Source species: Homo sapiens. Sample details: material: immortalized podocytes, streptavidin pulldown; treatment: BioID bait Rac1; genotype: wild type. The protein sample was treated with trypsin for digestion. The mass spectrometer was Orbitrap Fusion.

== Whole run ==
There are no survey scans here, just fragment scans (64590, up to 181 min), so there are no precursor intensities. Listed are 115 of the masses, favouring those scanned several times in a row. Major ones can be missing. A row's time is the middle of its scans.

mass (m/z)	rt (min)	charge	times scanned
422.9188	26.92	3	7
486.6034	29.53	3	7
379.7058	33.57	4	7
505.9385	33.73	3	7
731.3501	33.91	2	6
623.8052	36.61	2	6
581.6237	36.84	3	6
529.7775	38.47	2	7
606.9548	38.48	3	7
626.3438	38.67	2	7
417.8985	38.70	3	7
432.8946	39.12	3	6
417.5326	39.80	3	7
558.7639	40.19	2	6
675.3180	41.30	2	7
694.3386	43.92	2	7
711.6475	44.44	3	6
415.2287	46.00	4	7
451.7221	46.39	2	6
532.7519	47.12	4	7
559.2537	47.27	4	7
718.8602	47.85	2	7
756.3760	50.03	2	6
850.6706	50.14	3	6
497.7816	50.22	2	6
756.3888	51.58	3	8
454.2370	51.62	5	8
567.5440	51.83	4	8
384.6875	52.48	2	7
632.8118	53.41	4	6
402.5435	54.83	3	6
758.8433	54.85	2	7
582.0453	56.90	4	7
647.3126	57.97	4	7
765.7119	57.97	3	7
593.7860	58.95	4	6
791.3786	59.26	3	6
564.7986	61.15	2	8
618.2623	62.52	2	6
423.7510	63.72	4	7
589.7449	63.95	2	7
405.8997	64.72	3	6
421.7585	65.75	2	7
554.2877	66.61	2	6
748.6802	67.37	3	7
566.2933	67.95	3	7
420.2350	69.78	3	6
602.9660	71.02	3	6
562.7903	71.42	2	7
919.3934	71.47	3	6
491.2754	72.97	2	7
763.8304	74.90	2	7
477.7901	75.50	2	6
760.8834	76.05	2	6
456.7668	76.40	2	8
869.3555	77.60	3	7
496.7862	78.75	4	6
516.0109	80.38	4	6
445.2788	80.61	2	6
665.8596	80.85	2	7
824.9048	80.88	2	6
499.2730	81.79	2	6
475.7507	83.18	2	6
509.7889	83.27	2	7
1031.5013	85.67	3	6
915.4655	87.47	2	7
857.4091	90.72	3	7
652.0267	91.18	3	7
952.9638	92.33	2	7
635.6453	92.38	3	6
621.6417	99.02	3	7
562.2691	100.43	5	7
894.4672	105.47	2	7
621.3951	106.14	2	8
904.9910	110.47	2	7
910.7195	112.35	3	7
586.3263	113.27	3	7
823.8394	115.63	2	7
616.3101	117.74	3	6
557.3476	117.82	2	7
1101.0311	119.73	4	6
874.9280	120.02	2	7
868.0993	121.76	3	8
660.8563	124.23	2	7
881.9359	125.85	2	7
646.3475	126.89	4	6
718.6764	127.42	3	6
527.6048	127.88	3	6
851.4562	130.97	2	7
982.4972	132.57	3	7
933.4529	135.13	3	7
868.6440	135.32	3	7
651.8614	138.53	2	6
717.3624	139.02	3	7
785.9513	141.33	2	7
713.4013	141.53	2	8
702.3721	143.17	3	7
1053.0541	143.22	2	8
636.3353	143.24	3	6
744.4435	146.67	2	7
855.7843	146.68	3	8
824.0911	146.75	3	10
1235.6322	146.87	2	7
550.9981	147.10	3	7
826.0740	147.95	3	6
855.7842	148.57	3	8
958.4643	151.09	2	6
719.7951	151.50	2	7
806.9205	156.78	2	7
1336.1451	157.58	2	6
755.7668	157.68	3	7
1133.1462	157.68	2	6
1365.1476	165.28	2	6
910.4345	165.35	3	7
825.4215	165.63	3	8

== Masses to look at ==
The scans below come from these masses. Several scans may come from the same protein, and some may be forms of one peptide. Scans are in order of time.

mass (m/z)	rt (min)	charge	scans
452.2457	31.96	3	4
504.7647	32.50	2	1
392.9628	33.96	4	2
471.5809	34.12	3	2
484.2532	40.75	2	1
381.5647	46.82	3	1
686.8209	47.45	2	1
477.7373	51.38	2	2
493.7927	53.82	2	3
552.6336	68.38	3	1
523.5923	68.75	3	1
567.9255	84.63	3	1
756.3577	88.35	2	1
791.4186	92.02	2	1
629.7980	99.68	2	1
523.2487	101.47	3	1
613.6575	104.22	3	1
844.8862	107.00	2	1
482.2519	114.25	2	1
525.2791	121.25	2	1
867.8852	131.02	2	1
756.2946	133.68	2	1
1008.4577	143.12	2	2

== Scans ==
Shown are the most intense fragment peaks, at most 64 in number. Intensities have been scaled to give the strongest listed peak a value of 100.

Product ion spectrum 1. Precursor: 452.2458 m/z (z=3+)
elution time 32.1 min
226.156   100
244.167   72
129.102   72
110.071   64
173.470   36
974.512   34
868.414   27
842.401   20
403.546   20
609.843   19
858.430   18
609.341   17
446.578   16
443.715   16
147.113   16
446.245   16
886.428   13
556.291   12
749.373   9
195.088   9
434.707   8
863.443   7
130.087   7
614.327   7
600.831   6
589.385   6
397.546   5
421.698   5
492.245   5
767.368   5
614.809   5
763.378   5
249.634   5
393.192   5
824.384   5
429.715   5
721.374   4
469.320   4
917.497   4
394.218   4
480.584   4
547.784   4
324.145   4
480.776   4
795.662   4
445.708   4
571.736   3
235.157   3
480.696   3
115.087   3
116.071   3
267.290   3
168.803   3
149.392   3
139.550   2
Peptide: HGFREGTTPKPK
Match confidence: 99%
Protein: Large ribosomal subunit protein eL37 (RPL37, P61927)
Peak labels:
ion	m/z
y1 +K	147.11
y2 +P	244.17
y4 +PK	469.32
y4^2+	235.16
y11^2+	609.34
b2 +HG	195.09
b4^2+ +FR	249.63
b7^2+ +EGT	393.19
b8 +T	886.43
b8^2+	443.72
b9^2+ +P	492.25
b10^2+ +K	556.29
y1-H2O	129.10
y1-NH3	130.09
y2-H2O	226.16
y11-NH3^2+	600.83
b3-H2O	324.15
b7-H2O	767.37
b8-H2O	868.41
b8-H2O^2+	434.71
b10-NH3^2+	547.78
a8	858.43
prec-H2O^3+	446.25
prec-NH3^3+	446.58
Imm-H	110.07
y11^2+ isotope	609.84

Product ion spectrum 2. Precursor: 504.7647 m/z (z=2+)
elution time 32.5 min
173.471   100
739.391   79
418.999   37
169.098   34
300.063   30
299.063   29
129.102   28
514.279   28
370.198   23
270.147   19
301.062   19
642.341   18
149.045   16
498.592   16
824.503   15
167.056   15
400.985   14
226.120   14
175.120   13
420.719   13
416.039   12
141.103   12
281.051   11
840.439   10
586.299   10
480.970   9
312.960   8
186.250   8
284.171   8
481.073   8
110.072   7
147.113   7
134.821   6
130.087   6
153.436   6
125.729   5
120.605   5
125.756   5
Peptide: PATPQGGGAPR
Match confidence: 80%
Other candidates: APTPGAPQNR - 5%
The fragments do not clearly separate these candidates.
Peak labels, assuming the first:
ion	m/z
y1 +R	175.12
y6	514.28
y7 +Q	642.34
y8 +P	739.39
y8^2+	370.20
y9 +T	840.44
y9^2+	420.72
b2 +PA	169.10
b3 +T	270.15
a2	141.10
GAP internal	226.12

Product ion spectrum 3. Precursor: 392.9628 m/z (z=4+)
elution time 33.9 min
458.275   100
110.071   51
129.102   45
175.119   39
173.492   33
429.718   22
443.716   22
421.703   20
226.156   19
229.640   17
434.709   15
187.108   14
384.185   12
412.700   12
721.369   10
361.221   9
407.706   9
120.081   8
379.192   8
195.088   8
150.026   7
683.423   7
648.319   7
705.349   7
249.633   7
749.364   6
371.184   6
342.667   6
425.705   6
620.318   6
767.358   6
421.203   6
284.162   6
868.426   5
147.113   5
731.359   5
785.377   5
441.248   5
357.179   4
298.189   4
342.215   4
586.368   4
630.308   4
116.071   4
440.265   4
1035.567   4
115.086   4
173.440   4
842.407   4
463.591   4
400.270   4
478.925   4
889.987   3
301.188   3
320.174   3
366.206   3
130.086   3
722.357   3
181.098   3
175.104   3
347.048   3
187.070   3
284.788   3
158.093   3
Compared with scan 1, this peptide measures about 214.11 Da heavier. Shared peaks include scan 1's b2, b4^2+ and b8^2+. Shifted by that mass, divided by the ion's charge: that scan's y1 to 361.22 (y2 here), y2 to 458.28 (y3 here), y4 to 683.42 (y5 here), y4^2+ to 342.22 (y5^2+ here).
Peptide: HGFREGTTPKPK[Carboxymethyl]R
Match confidence: 75%
Protein: Large ribosomal subunit protein eL37 (RPL37, P61927), if the peptide is right
Peak labels:
ion	m/z
y1 +R	175.12
y2 +K[Carboxymethyl]	361.22
y3 +P	458.28
y3^2+	229.64
y4 +K	586.37
y5 +P	683.42
y5^2+	342.22
b2 +HG	195.09
b4^2+ +FR	249.63
b6^2+ +EG	342.67
b7 +T	785.38
b8^2+ +T	443.72
y1-NH3	158.09
y3-H2O	440.27
y3-NH3	441.25
b7-H2O	767.36
b7-H2O^2+	384.19
b8-H2O^2+	434.71
PK internal	226.16
PK[Carboxymethyl] internal	284.16
GTTP internal	357.18
Imm-H	110.07
Imm-F	120.08

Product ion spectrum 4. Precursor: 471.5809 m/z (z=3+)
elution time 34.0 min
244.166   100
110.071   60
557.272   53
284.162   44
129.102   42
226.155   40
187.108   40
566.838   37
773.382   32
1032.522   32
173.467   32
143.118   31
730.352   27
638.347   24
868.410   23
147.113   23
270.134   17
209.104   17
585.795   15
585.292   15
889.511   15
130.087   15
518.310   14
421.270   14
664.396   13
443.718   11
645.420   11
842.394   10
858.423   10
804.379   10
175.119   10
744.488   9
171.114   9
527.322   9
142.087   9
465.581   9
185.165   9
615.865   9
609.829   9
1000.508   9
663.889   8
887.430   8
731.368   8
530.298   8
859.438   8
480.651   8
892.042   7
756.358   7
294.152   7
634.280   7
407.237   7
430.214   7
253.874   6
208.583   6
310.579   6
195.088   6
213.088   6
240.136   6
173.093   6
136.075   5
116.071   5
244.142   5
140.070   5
Peptide: HGFREGTTPK[Carboxymethyl]PK
Match confidence: 40%
Protein: Large ribosomal subunit protein eL37 (RPL37, P61927), if the peptide is right
Peak labels:
ion	m/z
y1 +K	147.11
y2 +P	244.17
y4 +PK[Carboxymethyl]	527.32
y10^2+	609.83
y11^2+ +G	638.35
b2 +HG	195.09
b8^2+	443.72
b10^2+ +PK[Carboxymethyl]	585.29
y1-H2O	129.10
y1-NH3	130.09
y2-H2O	226.16
b8-H2O	868.41
prec-H2O^3+	465.58
Imm-H	110.07
b10^2+ isotope	585.80

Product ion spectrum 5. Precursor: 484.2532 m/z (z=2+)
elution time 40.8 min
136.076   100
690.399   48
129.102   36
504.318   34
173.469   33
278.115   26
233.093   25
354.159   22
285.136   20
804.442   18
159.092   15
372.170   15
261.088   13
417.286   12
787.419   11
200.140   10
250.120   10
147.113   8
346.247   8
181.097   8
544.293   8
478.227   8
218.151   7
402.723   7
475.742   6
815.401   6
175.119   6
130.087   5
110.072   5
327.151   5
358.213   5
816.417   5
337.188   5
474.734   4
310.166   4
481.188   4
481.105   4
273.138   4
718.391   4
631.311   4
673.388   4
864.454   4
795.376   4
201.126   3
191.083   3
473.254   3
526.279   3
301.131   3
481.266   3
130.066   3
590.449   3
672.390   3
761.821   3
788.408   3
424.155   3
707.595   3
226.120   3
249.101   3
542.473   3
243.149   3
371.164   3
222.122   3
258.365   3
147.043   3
Peptide: YNWSAKAK
Match confidence: 99%
Protein: Large ribosomal subunit protein eL37 (RPL37, P61927)
Peak labels:
ion	m/z
y1 +K	147.11
y2 +A	218.15
y3 +K	346.25
y4 +A	417.29
y5 +S	504.32
y6 +W	690.40
y7 +N	804.44
y7^2+	402.72
b2 +YN	278.12
y1-H2O	129.10
y1-NH3	130.09
y2-H2O	200.14
y2-NH3	201.13
y6-H2O	672.39
y6-NH3^2+	337.19
y7-NH3	787.42
b2-NH3	261.09
a2	250.12
prec-NH3^2+	475.74
NW-CO internal	273.14
NW internal	301.13
SAKA internal	358.21
WSAK internal	473.25
Imm-Y	136.08
Imm-W	159.09

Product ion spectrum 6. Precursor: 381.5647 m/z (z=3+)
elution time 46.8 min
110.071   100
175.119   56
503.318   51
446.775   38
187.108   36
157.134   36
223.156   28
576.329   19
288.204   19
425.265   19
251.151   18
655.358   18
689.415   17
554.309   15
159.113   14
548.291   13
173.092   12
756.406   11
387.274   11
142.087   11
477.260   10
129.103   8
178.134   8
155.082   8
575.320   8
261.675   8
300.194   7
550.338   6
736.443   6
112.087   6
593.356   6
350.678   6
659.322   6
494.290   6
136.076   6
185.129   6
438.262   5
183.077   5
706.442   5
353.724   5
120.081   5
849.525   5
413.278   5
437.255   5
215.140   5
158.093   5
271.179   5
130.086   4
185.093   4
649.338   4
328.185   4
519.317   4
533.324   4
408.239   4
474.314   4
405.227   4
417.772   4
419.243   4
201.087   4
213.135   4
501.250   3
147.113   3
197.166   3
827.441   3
Peptide: HLK[Carboxymethyl]IVYRR
Match confidence: 75%
Protein: Large ribosomal subunit protein eL37 (RPL37, P61927), if the peptide is right
Peak labels:
ion	m/z
y1 +R	175.12
y3 +YR	494.29
y4 +V	593.36
y5 +I	706.44
y5^2+	353.72
y6^2+ +K[Carboxymethyl]	446.78
y7^2+ +L	503.32
b2 +HL	251.15
b3 +K[Carboxymethyl]	437.26
b4 +I	550.34
y1-NH3	158.09
y3-NH3	477.26
y4-NH3	576.33
y5-NH3	689.42
y6-NH3^2+	438.26
b3-H2O	419.24
a2	223.16
LK[Carboxymethyl] internal	300.19
LK[Carboxymethyl]I internal	413.28
Imm-H	110.07
Imm-R-NH3	112.09
Imm-Y	136.08

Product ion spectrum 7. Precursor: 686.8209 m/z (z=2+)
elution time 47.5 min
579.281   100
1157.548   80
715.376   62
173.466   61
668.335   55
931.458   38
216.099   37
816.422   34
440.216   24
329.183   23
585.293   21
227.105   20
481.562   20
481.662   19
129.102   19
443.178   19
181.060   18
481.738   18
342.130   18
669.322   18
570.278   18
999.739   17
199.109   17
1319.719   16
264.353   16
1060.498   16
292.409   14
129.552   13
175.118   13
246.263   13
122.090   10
Peptide: SQPEDTPENTVR
Match confidence: 99%
Protein: Sickle tail protein homolog (KIAA1217, Q5T5P2)
Peak labels:
ion	m/z
y1 +R	175.12
y6	715.38
y7 +T	816.42
y8 +D	931.46
y9 +E	1060.50
y10 +P	1157.55
y10^2+	579.28
b2 +SQ	216.10
y10-H2O^2+	570.28
TP internal	199.11
PE internal	227.11
PED internal	342.13
PEDT internal	443.18

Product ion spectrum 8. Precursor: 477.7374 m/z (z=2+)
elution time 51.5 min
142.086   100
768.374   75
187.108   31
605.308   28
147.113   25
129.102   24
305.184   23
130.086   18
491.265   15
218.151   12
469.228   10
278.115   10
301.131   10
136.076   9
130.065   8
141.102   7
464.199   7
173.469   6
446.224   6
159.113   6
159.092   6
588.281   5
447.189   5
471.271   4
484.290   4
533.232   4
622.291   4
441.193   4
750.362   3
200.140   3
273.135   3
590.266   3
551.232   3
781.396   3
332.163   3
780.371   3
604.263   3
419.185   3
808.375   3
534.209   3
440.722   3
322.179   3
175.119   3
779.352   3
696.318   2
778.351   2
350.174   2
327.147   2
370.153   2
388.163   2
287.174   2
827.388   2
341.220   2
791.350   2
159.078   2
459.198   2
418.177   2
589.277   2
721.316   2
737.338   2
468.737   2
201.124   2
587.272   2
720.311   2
Peptide: K[Carboxymethyl]YNWSAK
Match confidence: 75%
Protein: Large ribosomal subunit protein eL37 (RPL37, P61927), if the peptide is right
Peak labels:
ion	m/z
y1 +K	147.11
y2 +A	218.15
y3 +S	305.18
y4 +W	491.27
y5 +N	605.31
y6 +Y	768.37
b2 +K[Carboxymethyl]Y	350.17
b5 +NWS	737.34
b6 +A	808.38
y1-H2O	129.10
y1-NH3	130.09
y2-H2O	200.14
y2-NH3	201.12
y3-H2O	287.17
y5-NH3	588.28
y6-H2O	750.36
b2-H2O	332.16
b3-NH3	447.19
b5-NH3	720.31
b6-NH3	791.35
a1	159.11
a2	322.18
a6	780.37
prec-H2O^2+	468.74
prec-NH3^2+	469.23
SA internal	159.08
NW-CO internal	273.14
YN internal	278.12
NW internal	301.13
NWS-H2O internal	370.15
NWS internal	388.16
NWSA internal	459.20
YNW internal	464.20
YNWS internal	551.23
Imm-Y	136.08
Imm-W	159.09

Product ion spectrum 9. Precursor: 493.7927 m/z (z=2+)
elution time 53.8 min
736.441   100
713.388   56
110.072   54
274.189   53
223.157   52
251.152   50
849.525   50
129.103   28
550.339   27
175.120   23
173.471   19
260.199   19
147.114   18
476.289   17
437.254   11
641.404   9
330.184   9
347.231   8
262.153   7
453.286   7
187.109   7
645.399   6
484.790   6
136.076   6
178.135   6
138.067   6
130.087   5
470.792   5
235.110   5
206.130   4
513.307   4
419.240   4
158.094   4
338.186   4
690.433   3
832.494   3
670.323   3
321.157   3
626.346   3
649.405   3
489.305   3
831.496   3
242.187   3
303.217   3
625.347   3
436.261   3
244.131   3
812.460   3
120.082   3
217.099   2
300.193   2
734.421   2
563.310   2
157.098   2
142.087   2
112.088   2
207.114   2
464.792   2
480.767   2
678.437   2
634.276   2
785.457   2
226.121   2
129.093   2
Peptide: HLK[Carboxymethyl]IVYR
Match confidence: 75%
Protein: Large ribosomal subunit protein eL37 (RPL37, P61927), if the peptide is right
Peak labels:
ion	m/z
y1 +R	175.12
y2 +Y	338.19
y5 +K[Carboxymethyl]IV	736.44
y6 +L	849.53
b2 +HL	251.15
b3 +K[Carboxymethyl]	437.25
b4 +I	550.34
b5 +V	649.41
y1-NH3	158.09
y2-NH3	321.16
y6-NH3	832.49
b3-H2O	419.24
a2	223.16
prec-H2O^2+	484.79
LK[Carboxymethyl] internal	300.19
Imm-H	110.07
Imm-R-NH3	112.09
Imm-Y	136.08

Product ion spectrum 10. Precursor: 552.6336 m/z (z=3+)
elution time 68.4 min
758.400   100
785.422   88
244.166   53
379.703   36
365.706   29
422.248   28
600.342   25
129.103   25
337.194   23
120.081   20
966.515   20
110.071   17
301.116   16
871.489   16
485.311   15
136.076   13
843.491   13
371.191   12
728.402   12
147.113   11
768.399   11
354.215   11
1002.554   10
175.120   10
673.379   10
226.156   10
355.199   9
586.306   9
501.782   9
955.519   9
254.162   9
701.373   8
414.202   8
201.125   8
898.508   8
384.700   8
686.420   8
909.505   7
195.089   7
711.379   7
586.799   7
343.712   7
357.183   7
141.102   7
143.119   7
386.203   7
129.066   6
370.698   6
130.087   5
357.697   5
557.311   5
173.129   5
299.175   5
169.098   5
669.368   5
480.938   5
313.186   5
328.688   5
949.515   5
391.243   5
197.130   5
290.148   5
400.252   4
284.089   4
Peptide: RPK[Carboxymethyl]NFGIGQDIQPK
Match confidence: 70%
Protein: Large ribosomal subunit protein eL8 (RPL7A, P62424), if the peptide is right
Peak labels:
ion	m/z
y1 +K	147.11
y2 +P	244.17
y4 +IQ	485.31
y5 +D	600.34
y6 +Q	728.40
y7 +G	785.42
y8 +I	898.51
y9 +G	955.52
b2 +RP	254.16
b5 +K[Carboxymethyl]NF	701.37
b6 +G	758.40
b6^2+	379.70
b7 +I	871.49
b10^2+ +GQD	586.31
y1-H2O	129.10
y1-NH3	130.09
y2-H2O	226.16
y3-H2O	354.22
y3-NH3	355.20
y6-NH3	711.38
y7-NH3	768.40
y7-NH3^2+	384.70
b3-H2O	422.25
b6-H2O^2+	370.70
b6-NH3^2+	371.19
a5	673.38
a7	843.49
IGQ internal	299.18
GQD internal	301.12
IGQD internal	414.20
Imm-F	120.08

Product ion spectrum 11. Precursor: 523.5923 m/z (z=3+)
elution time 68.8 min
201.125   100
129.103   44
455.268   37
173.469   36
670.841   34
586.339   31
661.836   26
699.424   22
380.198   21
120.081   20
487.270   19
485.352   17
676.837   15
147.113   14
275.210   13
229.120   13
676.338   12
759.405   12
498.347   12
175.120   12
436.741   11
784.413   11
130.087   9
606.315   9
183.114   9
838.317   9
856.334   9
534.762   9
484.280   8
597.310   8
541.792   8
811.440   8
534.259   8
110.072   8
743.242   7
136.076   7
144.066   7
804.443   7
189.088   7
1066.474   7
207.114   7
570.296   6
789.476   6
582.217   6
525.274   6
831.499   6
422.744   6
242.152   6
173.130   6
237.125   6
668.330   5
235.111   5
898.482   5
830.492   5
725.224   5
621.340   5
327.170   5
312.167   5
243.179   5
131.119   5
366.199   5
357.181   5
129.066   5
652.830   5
Peptide: DLEEDHAC[Carboxymethyl]IPIKK
Match confidence: 99%
Protein: Elongation factor 2 (EEF2, P13639)
Peak labels:
ion	m/z
y1 +K	147.11
y2 +K	275.21
y4 +PI	485.35
y4^2+	243.18
y7 +AC[Carboxymethyl]I	830.49
y8^2+ +H	484.28
y9^2+ +D	541.79
y10^2+ +E	606.32
y11^2+ +E	670.84
b2 +DL	229.12
y1-H2O	129.10
y1-NH3	130.09
y10-H2O^2+	597.31
y11-H2O^2+	661.84
a2	201.13
Imm-H	110.07

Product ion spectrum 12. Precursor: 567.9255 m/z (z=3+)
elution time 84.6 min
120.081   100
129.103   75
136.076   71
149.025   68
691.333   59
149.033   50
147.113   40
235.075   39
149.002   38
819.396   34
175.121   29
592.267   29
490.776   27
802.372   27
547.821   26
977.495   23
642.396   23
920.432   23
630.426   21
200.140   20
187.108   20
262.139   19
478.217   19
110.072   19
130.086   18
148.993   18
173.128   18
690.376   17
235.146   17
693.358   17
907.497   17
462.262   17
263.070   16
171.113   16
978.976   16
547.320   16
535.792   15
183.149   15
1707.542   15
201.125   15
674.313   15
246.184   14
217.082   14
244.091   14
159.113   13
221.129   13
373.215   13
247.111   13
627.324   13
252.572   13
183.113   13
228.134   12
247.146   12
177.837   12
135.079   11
Peptide: TC[Carboxymethyl]TTVAFTQVNSEDK
Match confidence: 99%
Protein: Large ribosomal subunit protein eL8 (RPL7A, P62424)
Peak labels:
ion	m/z
y1 +K	147.11
y2 +D	262.14
y4 +SE	478.22
y5 +N	592.27
y6 +V	691.33
y7 +Q	819.40
y8 +T	920.43
b2 +TC[Carboxymethyl]	263.07
y1-H2O	129.10
y1-NH3	130.09
y7-NH3	802.37
a2	235.08
Imm-F	120.08

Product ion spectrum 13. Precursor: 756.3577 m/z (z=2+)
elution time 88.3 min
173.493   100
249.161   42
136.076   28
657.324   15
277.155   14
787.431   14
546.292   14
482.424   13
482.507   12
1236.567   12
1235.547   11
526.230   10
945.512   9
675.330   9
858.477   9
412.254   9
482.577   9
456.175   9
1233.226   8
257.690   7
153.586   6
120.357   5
Peptide: YLEC[Carboxymethyl]SALQQDGVK
Match confidence: 90%
Protein: Rho-related GTP-binding protein RhoG (RHOG, P84095)
Peak labels:
ion	m/z
y5	546.29
y7 +LQ	787.43
y8 +A	858.48
y9 +S	945.51
y11 +EC[Carboxymethyl]	1235.55
b2 +YL	277.16
y6-NH3	657.32
a2	249.16
Imm-Y	136.08

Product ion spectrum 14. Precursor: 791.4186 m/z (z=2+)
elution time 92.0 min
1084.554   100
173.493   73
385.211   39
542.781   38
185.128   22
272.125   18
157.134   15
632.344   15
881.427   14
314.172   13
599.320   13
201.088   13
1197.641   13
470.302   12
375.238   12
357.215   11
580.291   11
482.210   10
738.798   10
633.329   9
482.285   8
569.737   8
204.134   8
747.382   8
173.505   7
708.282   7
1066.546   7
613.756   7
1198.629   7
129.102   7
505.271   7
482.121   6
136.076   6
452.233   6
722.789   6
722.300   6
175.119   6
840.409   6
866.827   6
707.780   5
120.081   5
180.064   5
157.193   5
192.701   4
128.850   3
Peptide: LAEALPK[Biotin]QSVDGK
Match confidence: 90%
Protein: Transcription factor BTF3 (BTF3, P20290)
Peak labels:
ion	m/z
y2 +GK	204.13
y5 +SVD	505.27
y6 +Q	633.33
y8 +PK[Biotin]	1084.55
y8^2+	542.78
y9 +L	1197.64
y9^2+	599.32
b2 +LA	185.13
b3 +E	314.17
b4 +A	385.21
b10^2+	632.34
y1-H2O	129.10
y8-H2O	1066.55
a2	157.13
a4	357.22
AE internal	201.09
AEA internal	272.13
PK[Biotin] internal	452.23
PK[Biotin]Q internal	580.29
PK[Biotin]QSVD internal	881.43

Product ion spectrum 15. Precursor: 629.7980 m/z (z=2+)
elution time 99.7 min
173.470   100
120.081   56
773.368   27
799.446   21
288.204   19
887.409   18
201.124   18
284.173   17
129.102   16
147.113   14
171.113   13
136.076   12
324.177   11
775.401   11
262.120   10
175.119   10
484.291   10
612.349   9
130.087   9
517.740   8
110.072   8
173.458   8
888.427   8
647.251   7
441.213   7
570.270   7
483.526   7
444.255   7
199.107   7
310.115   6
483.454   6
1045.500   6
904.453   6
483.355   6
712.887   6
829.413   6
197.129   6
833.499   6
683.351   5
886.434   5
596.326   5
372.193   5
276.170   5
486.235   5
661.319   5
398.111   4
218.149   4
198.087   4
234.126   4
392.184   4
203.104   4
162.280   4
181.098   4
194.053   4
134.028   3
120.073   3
Peptide: [Gln->pyro-Glu]-QLFNC[Carboxymethyl]QSLHK
Match confidence: 99%
Protein: Erbin (ERBIN, Q96RT1)
Peak labels:
ion	m/z
y1 +K	147.11
y2 +H	284.17
y4 +SL	484.29
y5 +Q	612.35
y6 +C[Carboxymethyl]	773.37
y7 +N	887.41
y8^2+ +F	517.74
b3 +[Gln->pyro-Glu]-QLF	372.19
b4 +N	486.24
b5 +C[Carboxymethyl]	647.25
y1-H2O	129.10
y1-NH3	130.09
a2	197.13
Imm-H	110.07
Imm-F	120.08

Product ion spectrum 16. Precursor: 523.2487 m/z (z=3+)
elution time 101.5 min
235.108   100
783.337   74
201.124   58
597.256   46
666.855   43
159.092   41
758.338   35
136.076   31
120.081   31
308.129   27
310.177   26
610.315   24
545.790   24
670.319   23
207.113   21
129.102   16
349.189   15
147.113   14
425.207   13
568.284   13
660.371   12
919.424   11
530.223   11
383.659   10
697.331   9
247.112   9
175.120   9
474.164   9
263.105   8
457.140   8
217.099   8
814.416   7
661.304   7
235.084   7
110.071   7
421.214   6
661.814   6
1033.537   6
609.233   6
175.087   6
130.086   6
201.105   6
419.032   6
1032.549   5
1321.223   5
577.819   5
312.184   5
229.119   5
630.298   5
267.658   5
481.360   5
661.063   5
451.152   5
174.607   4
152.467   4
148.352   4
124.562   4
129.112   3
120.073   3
Peptide: DIEREDIEFIC[Carboxymethyl]K
Match confidence: 99%
Protein: T-complex protein 1 subunit delta (CCT4, P50991)
Peak labels:
ion	m/z
y1 +K	147.11
y2 +C[Carboxymethyl]	308.13
y3 +I	421.21
y4 +F	568.28
y5 +E	697.33
y10^2+	670.32
b2 +DI	229.12
b6	758.34
y1-H2O	129.10
y1-NH3	130.09
y10-H2O^2+	661.30
y10-NH3^2+	661.81
a2	201.12
ERED internal	530.22
Imm-F	120.08

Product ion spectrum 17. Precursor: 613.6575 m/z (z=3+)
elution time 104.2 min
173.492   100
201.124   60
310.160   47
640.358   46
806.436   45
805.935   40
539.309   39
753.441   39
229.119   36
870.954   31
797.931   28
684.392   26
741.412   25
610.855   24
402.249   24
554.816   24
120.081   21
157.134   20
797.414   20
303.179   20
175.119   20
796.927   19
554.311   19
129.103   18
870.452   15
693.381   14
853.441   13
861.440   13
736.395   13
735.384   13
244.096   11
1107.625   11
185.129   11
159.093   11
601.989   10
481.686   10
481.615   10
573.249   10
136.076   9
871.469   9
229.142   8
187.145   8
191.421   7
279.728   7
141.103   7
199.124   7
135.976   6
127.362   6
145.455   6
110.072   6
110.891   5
Peptide: VEENFLK[Biotin]LTHVQR
Match confidence: 90%
Protein: PAT complex subunit CCDC47 (CCDC47, Q96A33)
Peak labels:
ion	m/z
y1 +R	175.12
y2 +Q	303.18
y3 +V	402.25
y4 +H	539.31
y5 +T	640.36
y6 +L	753.44
y7 +K[Biotin]	1107.63
y7^2+	554.31
y8^2+ +L	610.86
y9^2+ +F	684.39
y10^2+ +N	741.41
y11^2+ +E	805.94
y12^2+ +E	870.45
b2 +VE	229.12
y11-H2O^2+	796.93
y11-NH3^2+	797.41
y12-H2O^2+	861.44
a2	201.12
EN internal	244.10
Imm-H	110.07
Imm-F	120.08
y7^2+ isotope	554.82
y11^2+ isotope	806.44
y12^2+ isotope	870.95

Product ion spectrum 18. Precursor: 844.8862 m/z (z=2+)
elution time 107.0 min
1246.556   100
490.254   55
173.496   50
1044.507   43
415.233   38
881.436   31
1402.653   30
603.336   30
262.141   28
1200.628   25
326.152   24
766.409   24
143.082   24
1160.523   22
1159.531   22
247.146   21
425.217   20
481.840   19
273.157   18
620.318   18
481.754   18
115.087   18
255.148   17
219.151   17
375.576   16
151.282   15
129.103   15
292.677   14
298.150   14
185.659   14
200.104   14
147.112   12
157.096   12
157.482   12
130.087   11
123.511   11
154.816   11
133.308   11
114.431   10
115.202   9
Peptide: AAGSGVSDYDYLDLDK
Match confidence: 99%
Protein: E3 ubiquitin-protein ligase TRIM9 (TRIM9, Q9C026)
Peak labels:
ion	m/z
y1 +K	147.11
y2 +D	262.14
y4 +DL	490.25
y5 +L	603.34
y6 +Y	766.41
y7 +D	881.44
y8 +Y	1044.51
y9 +D	1159.53
y10 +S	1246.56
y12 +GV	1402.65
b2 +AA	143.08
b3 +G	200.10
y1-H2O	129.10
y1-NH3	130.09
b5-H2O	326.15
b6-H2O	425.22
a2	115.09
GV internal	157.10

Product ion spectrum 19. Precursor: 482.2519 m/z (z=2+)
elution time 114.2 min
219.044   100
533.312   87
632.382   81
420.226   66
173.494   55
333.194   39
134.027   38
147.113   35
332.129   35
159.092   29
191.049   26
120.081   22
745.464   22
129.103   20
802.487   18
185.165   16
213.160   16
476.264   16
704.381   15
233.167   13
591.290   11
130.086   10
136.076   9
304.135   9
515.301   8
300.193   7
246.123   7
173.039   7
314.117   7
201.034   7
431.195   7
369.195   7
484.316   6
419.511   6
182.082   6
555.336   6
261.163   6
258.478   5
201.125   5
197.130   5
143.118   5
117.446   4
Peptide: C[Carboxymethyl]GLVLSWK
Match confidence: 99%
Protein: RNA-binding protein 25 (RBM25, P49756)
Peak labels:
ion	m/z
y1 +K	147.11
y2 +W	333.19
y3 +S	420.23
y4 +L	533.31
y5 +V	632.38
y6 +L	745.46
y7 +G	802.49
b2 +C[Carboxymethyl]G	219.04
b3 +L	332.13
b4 +V	431.20
y1-H2O	129.10
y1-NH3	130.09
y4-H2O	515.30
b2-H2O	201.03
b3-H2O	314.12
a1	134.03
a2	191.05
a3	304.14
LV-CO internal	185.17
LS internal	201.13
LV internal	213.16
VLS internal	300.19
Imm-W	159.09

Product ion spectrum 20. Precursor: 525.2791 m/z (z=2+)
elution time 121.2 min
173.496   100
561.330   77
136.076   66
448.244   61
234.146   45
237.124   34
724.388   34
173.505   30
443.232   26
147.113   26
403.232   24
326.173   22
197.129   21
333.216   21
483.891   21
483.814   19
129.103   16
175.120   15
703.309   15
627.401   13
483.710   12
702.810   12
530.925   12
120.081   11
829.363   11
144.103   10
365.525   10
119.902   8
Peptide: [Gln->pyro-Glu]-QLTYLDVSK
Match confidence: 99%
Protein: Erbin (ERBIN, Q96RT1)
Peak labels:
ion	m/z
y1 +K	147.11
y2 +S	234.15
y3 +V	333.22
y4 +D	448.24
y5 +L	561.33
y6 +Y	724.39
b3 +[Gln->pyro-Glu]-QLT	326.17
y1-H2O	129.10
a2	197.13
Imm-Y	136.08

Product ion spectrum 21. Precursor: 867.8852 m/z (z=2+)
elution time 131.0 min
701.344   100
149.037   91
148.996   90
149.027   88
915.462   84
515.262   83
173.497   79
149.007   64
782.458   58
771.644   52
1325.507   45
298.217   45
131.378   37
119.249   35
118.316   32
Peptide: DSLEDC[Carboxymethyl]VTIWGPEGR
Match confidence: 60%
Protein: C-type mannose receptor 2 (MRC2, Q9UBG0), if the peptide is right
Peak labels:
ion	m/z
y5	515.26
y6 +W	701.34
y8 +TI	915.46

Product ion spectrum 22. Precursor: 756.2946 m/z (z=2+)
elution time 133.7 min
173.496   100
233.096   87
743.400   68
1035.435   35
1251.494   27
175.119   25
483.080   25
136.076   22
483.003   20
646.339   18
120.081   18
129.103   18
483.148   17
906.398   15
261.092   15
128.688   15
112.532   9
Peptide: C[Carboxymethyl]VTDEC[Carboxymethyl]FFFER
Match confidence: 90%
Protein: Fibroblast growth factor 2 (FGF2, P09038)
Peak labels:
ion	m/z
y1 +R	175.12
y6	906.40
y7 +E	1035.44
y9 +TD	1251.49
b2 +C[Carboxymethyl]V	261.09
a2	233.10
Imm-F	120.08

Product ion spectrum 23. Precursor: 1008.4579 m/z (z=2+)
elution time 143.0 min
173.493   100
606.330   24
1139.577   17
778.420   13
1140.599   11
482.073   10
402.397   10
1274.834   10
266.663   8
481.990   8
Peptide: GADC[Carboxymethyl]C[Carboxymethyl]VLVFDVTAPNTFK
Match confidence: 60%
Protein: Ras-related protein Rab-7a (RAB7A, P51149), if the peptide is right
Peak labels:
ion	m/z
y5	606.33
y7 +TA	778.42
y10 +FDV	1139.58

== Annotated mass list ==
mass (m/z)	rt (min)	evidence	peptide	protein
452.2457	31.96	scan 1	HGFREGTTPKPK	RPL37
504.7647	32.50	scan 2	PATPQGGGAPR (uncertain)	-
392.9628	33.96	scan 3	HGFREGTTPKPK[Carboxymethyl]R (uncertain)	RPL37, if the peptide is right
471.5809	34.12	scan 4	HGFREGTTPK[Carboxymethyl]PK (only a guess)	RPL37, if the peptide is right
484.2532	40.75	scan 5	YNWSAKAK	RPL37
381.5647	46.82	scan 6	HLK[Carboxymethyl]IVYRR (uncertain)	RPL37, if the peptide is right
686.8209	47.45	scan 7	SQPEDTPENTVR	KIAA1217
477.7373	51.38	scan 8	K[Carboxymethyl]YNWSAK (uncertain)	RPL37, if the peptide is right
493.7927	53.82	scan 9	HLK[Carboxymethyl]IVYR (uncertain)	RPL37, if the peptide is right
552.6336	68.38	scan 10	RPK[Carboxymethyl]NFGIGQDIQPK (uncertain)	RPL7A, if the peptide is right
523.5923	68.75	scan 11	DLEEDHAC[Carboxymethyl]IPIKK	EEF2
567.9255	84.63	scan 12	TC[Carboxymethyl]TTVAFTQVNSEDK	RPL7A
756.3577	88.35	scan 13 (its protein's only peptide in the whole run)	YLEC[Carboxymethyl]SALQQDGVK	RHOG (rests on one peptide)
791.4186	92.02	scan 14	LAEALPK[Biotin]QSVDGK	BTF3
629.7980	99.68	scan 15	[Gln->pyro-Glu]-QLFNC[Carboxymethyl]QSLHK	ERBIN
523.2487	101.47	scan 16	DIEREDIEFIC[Carboxymethyl]K	CCT4
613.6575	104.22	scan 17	VEENFLK[Biotin]LTHVQR	CCDC47
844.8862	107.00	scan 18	AAGSGVSDYDYLDLDK	TRIM9
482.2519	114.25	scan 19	C[Carboxymethyl]GLVLSWK	RBM25
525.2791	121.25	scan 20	[Gln->pyro-Glu]-QLTYLDVSK	ERBIN
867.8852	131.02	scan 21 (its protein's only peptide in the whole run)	DSLEDC[Carboxymethyl]VTIWGPEGR (uncertain)	MRC2, if the peptide is right (rests on one peptide)
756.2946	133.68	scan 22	C[Carboxymethyl]VTDEC[Carboxymethyl]FFFER	FGF2
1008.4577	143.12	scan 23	GADC[Carboxymethyl]C[Carboxymethyl]VLVFDVTAPNTFK (uncertain)	RAB7A, if the peptide is right

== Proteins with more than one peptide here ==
- Scans 1 and 5: 2 peptides of Large ribosomal subunit protein eL37 (RPL37, P61927). These scans cover residues 47-54 and 76-87 of its 97 residues. Scans 3, 4, 6, 8 and 9 may belong here too.
- Scans 15 and 20: 2 peptides of Erbin (ERBIN, Q96RT1). These scans cover residues 64-73 and 231-239 of its 1412 residues.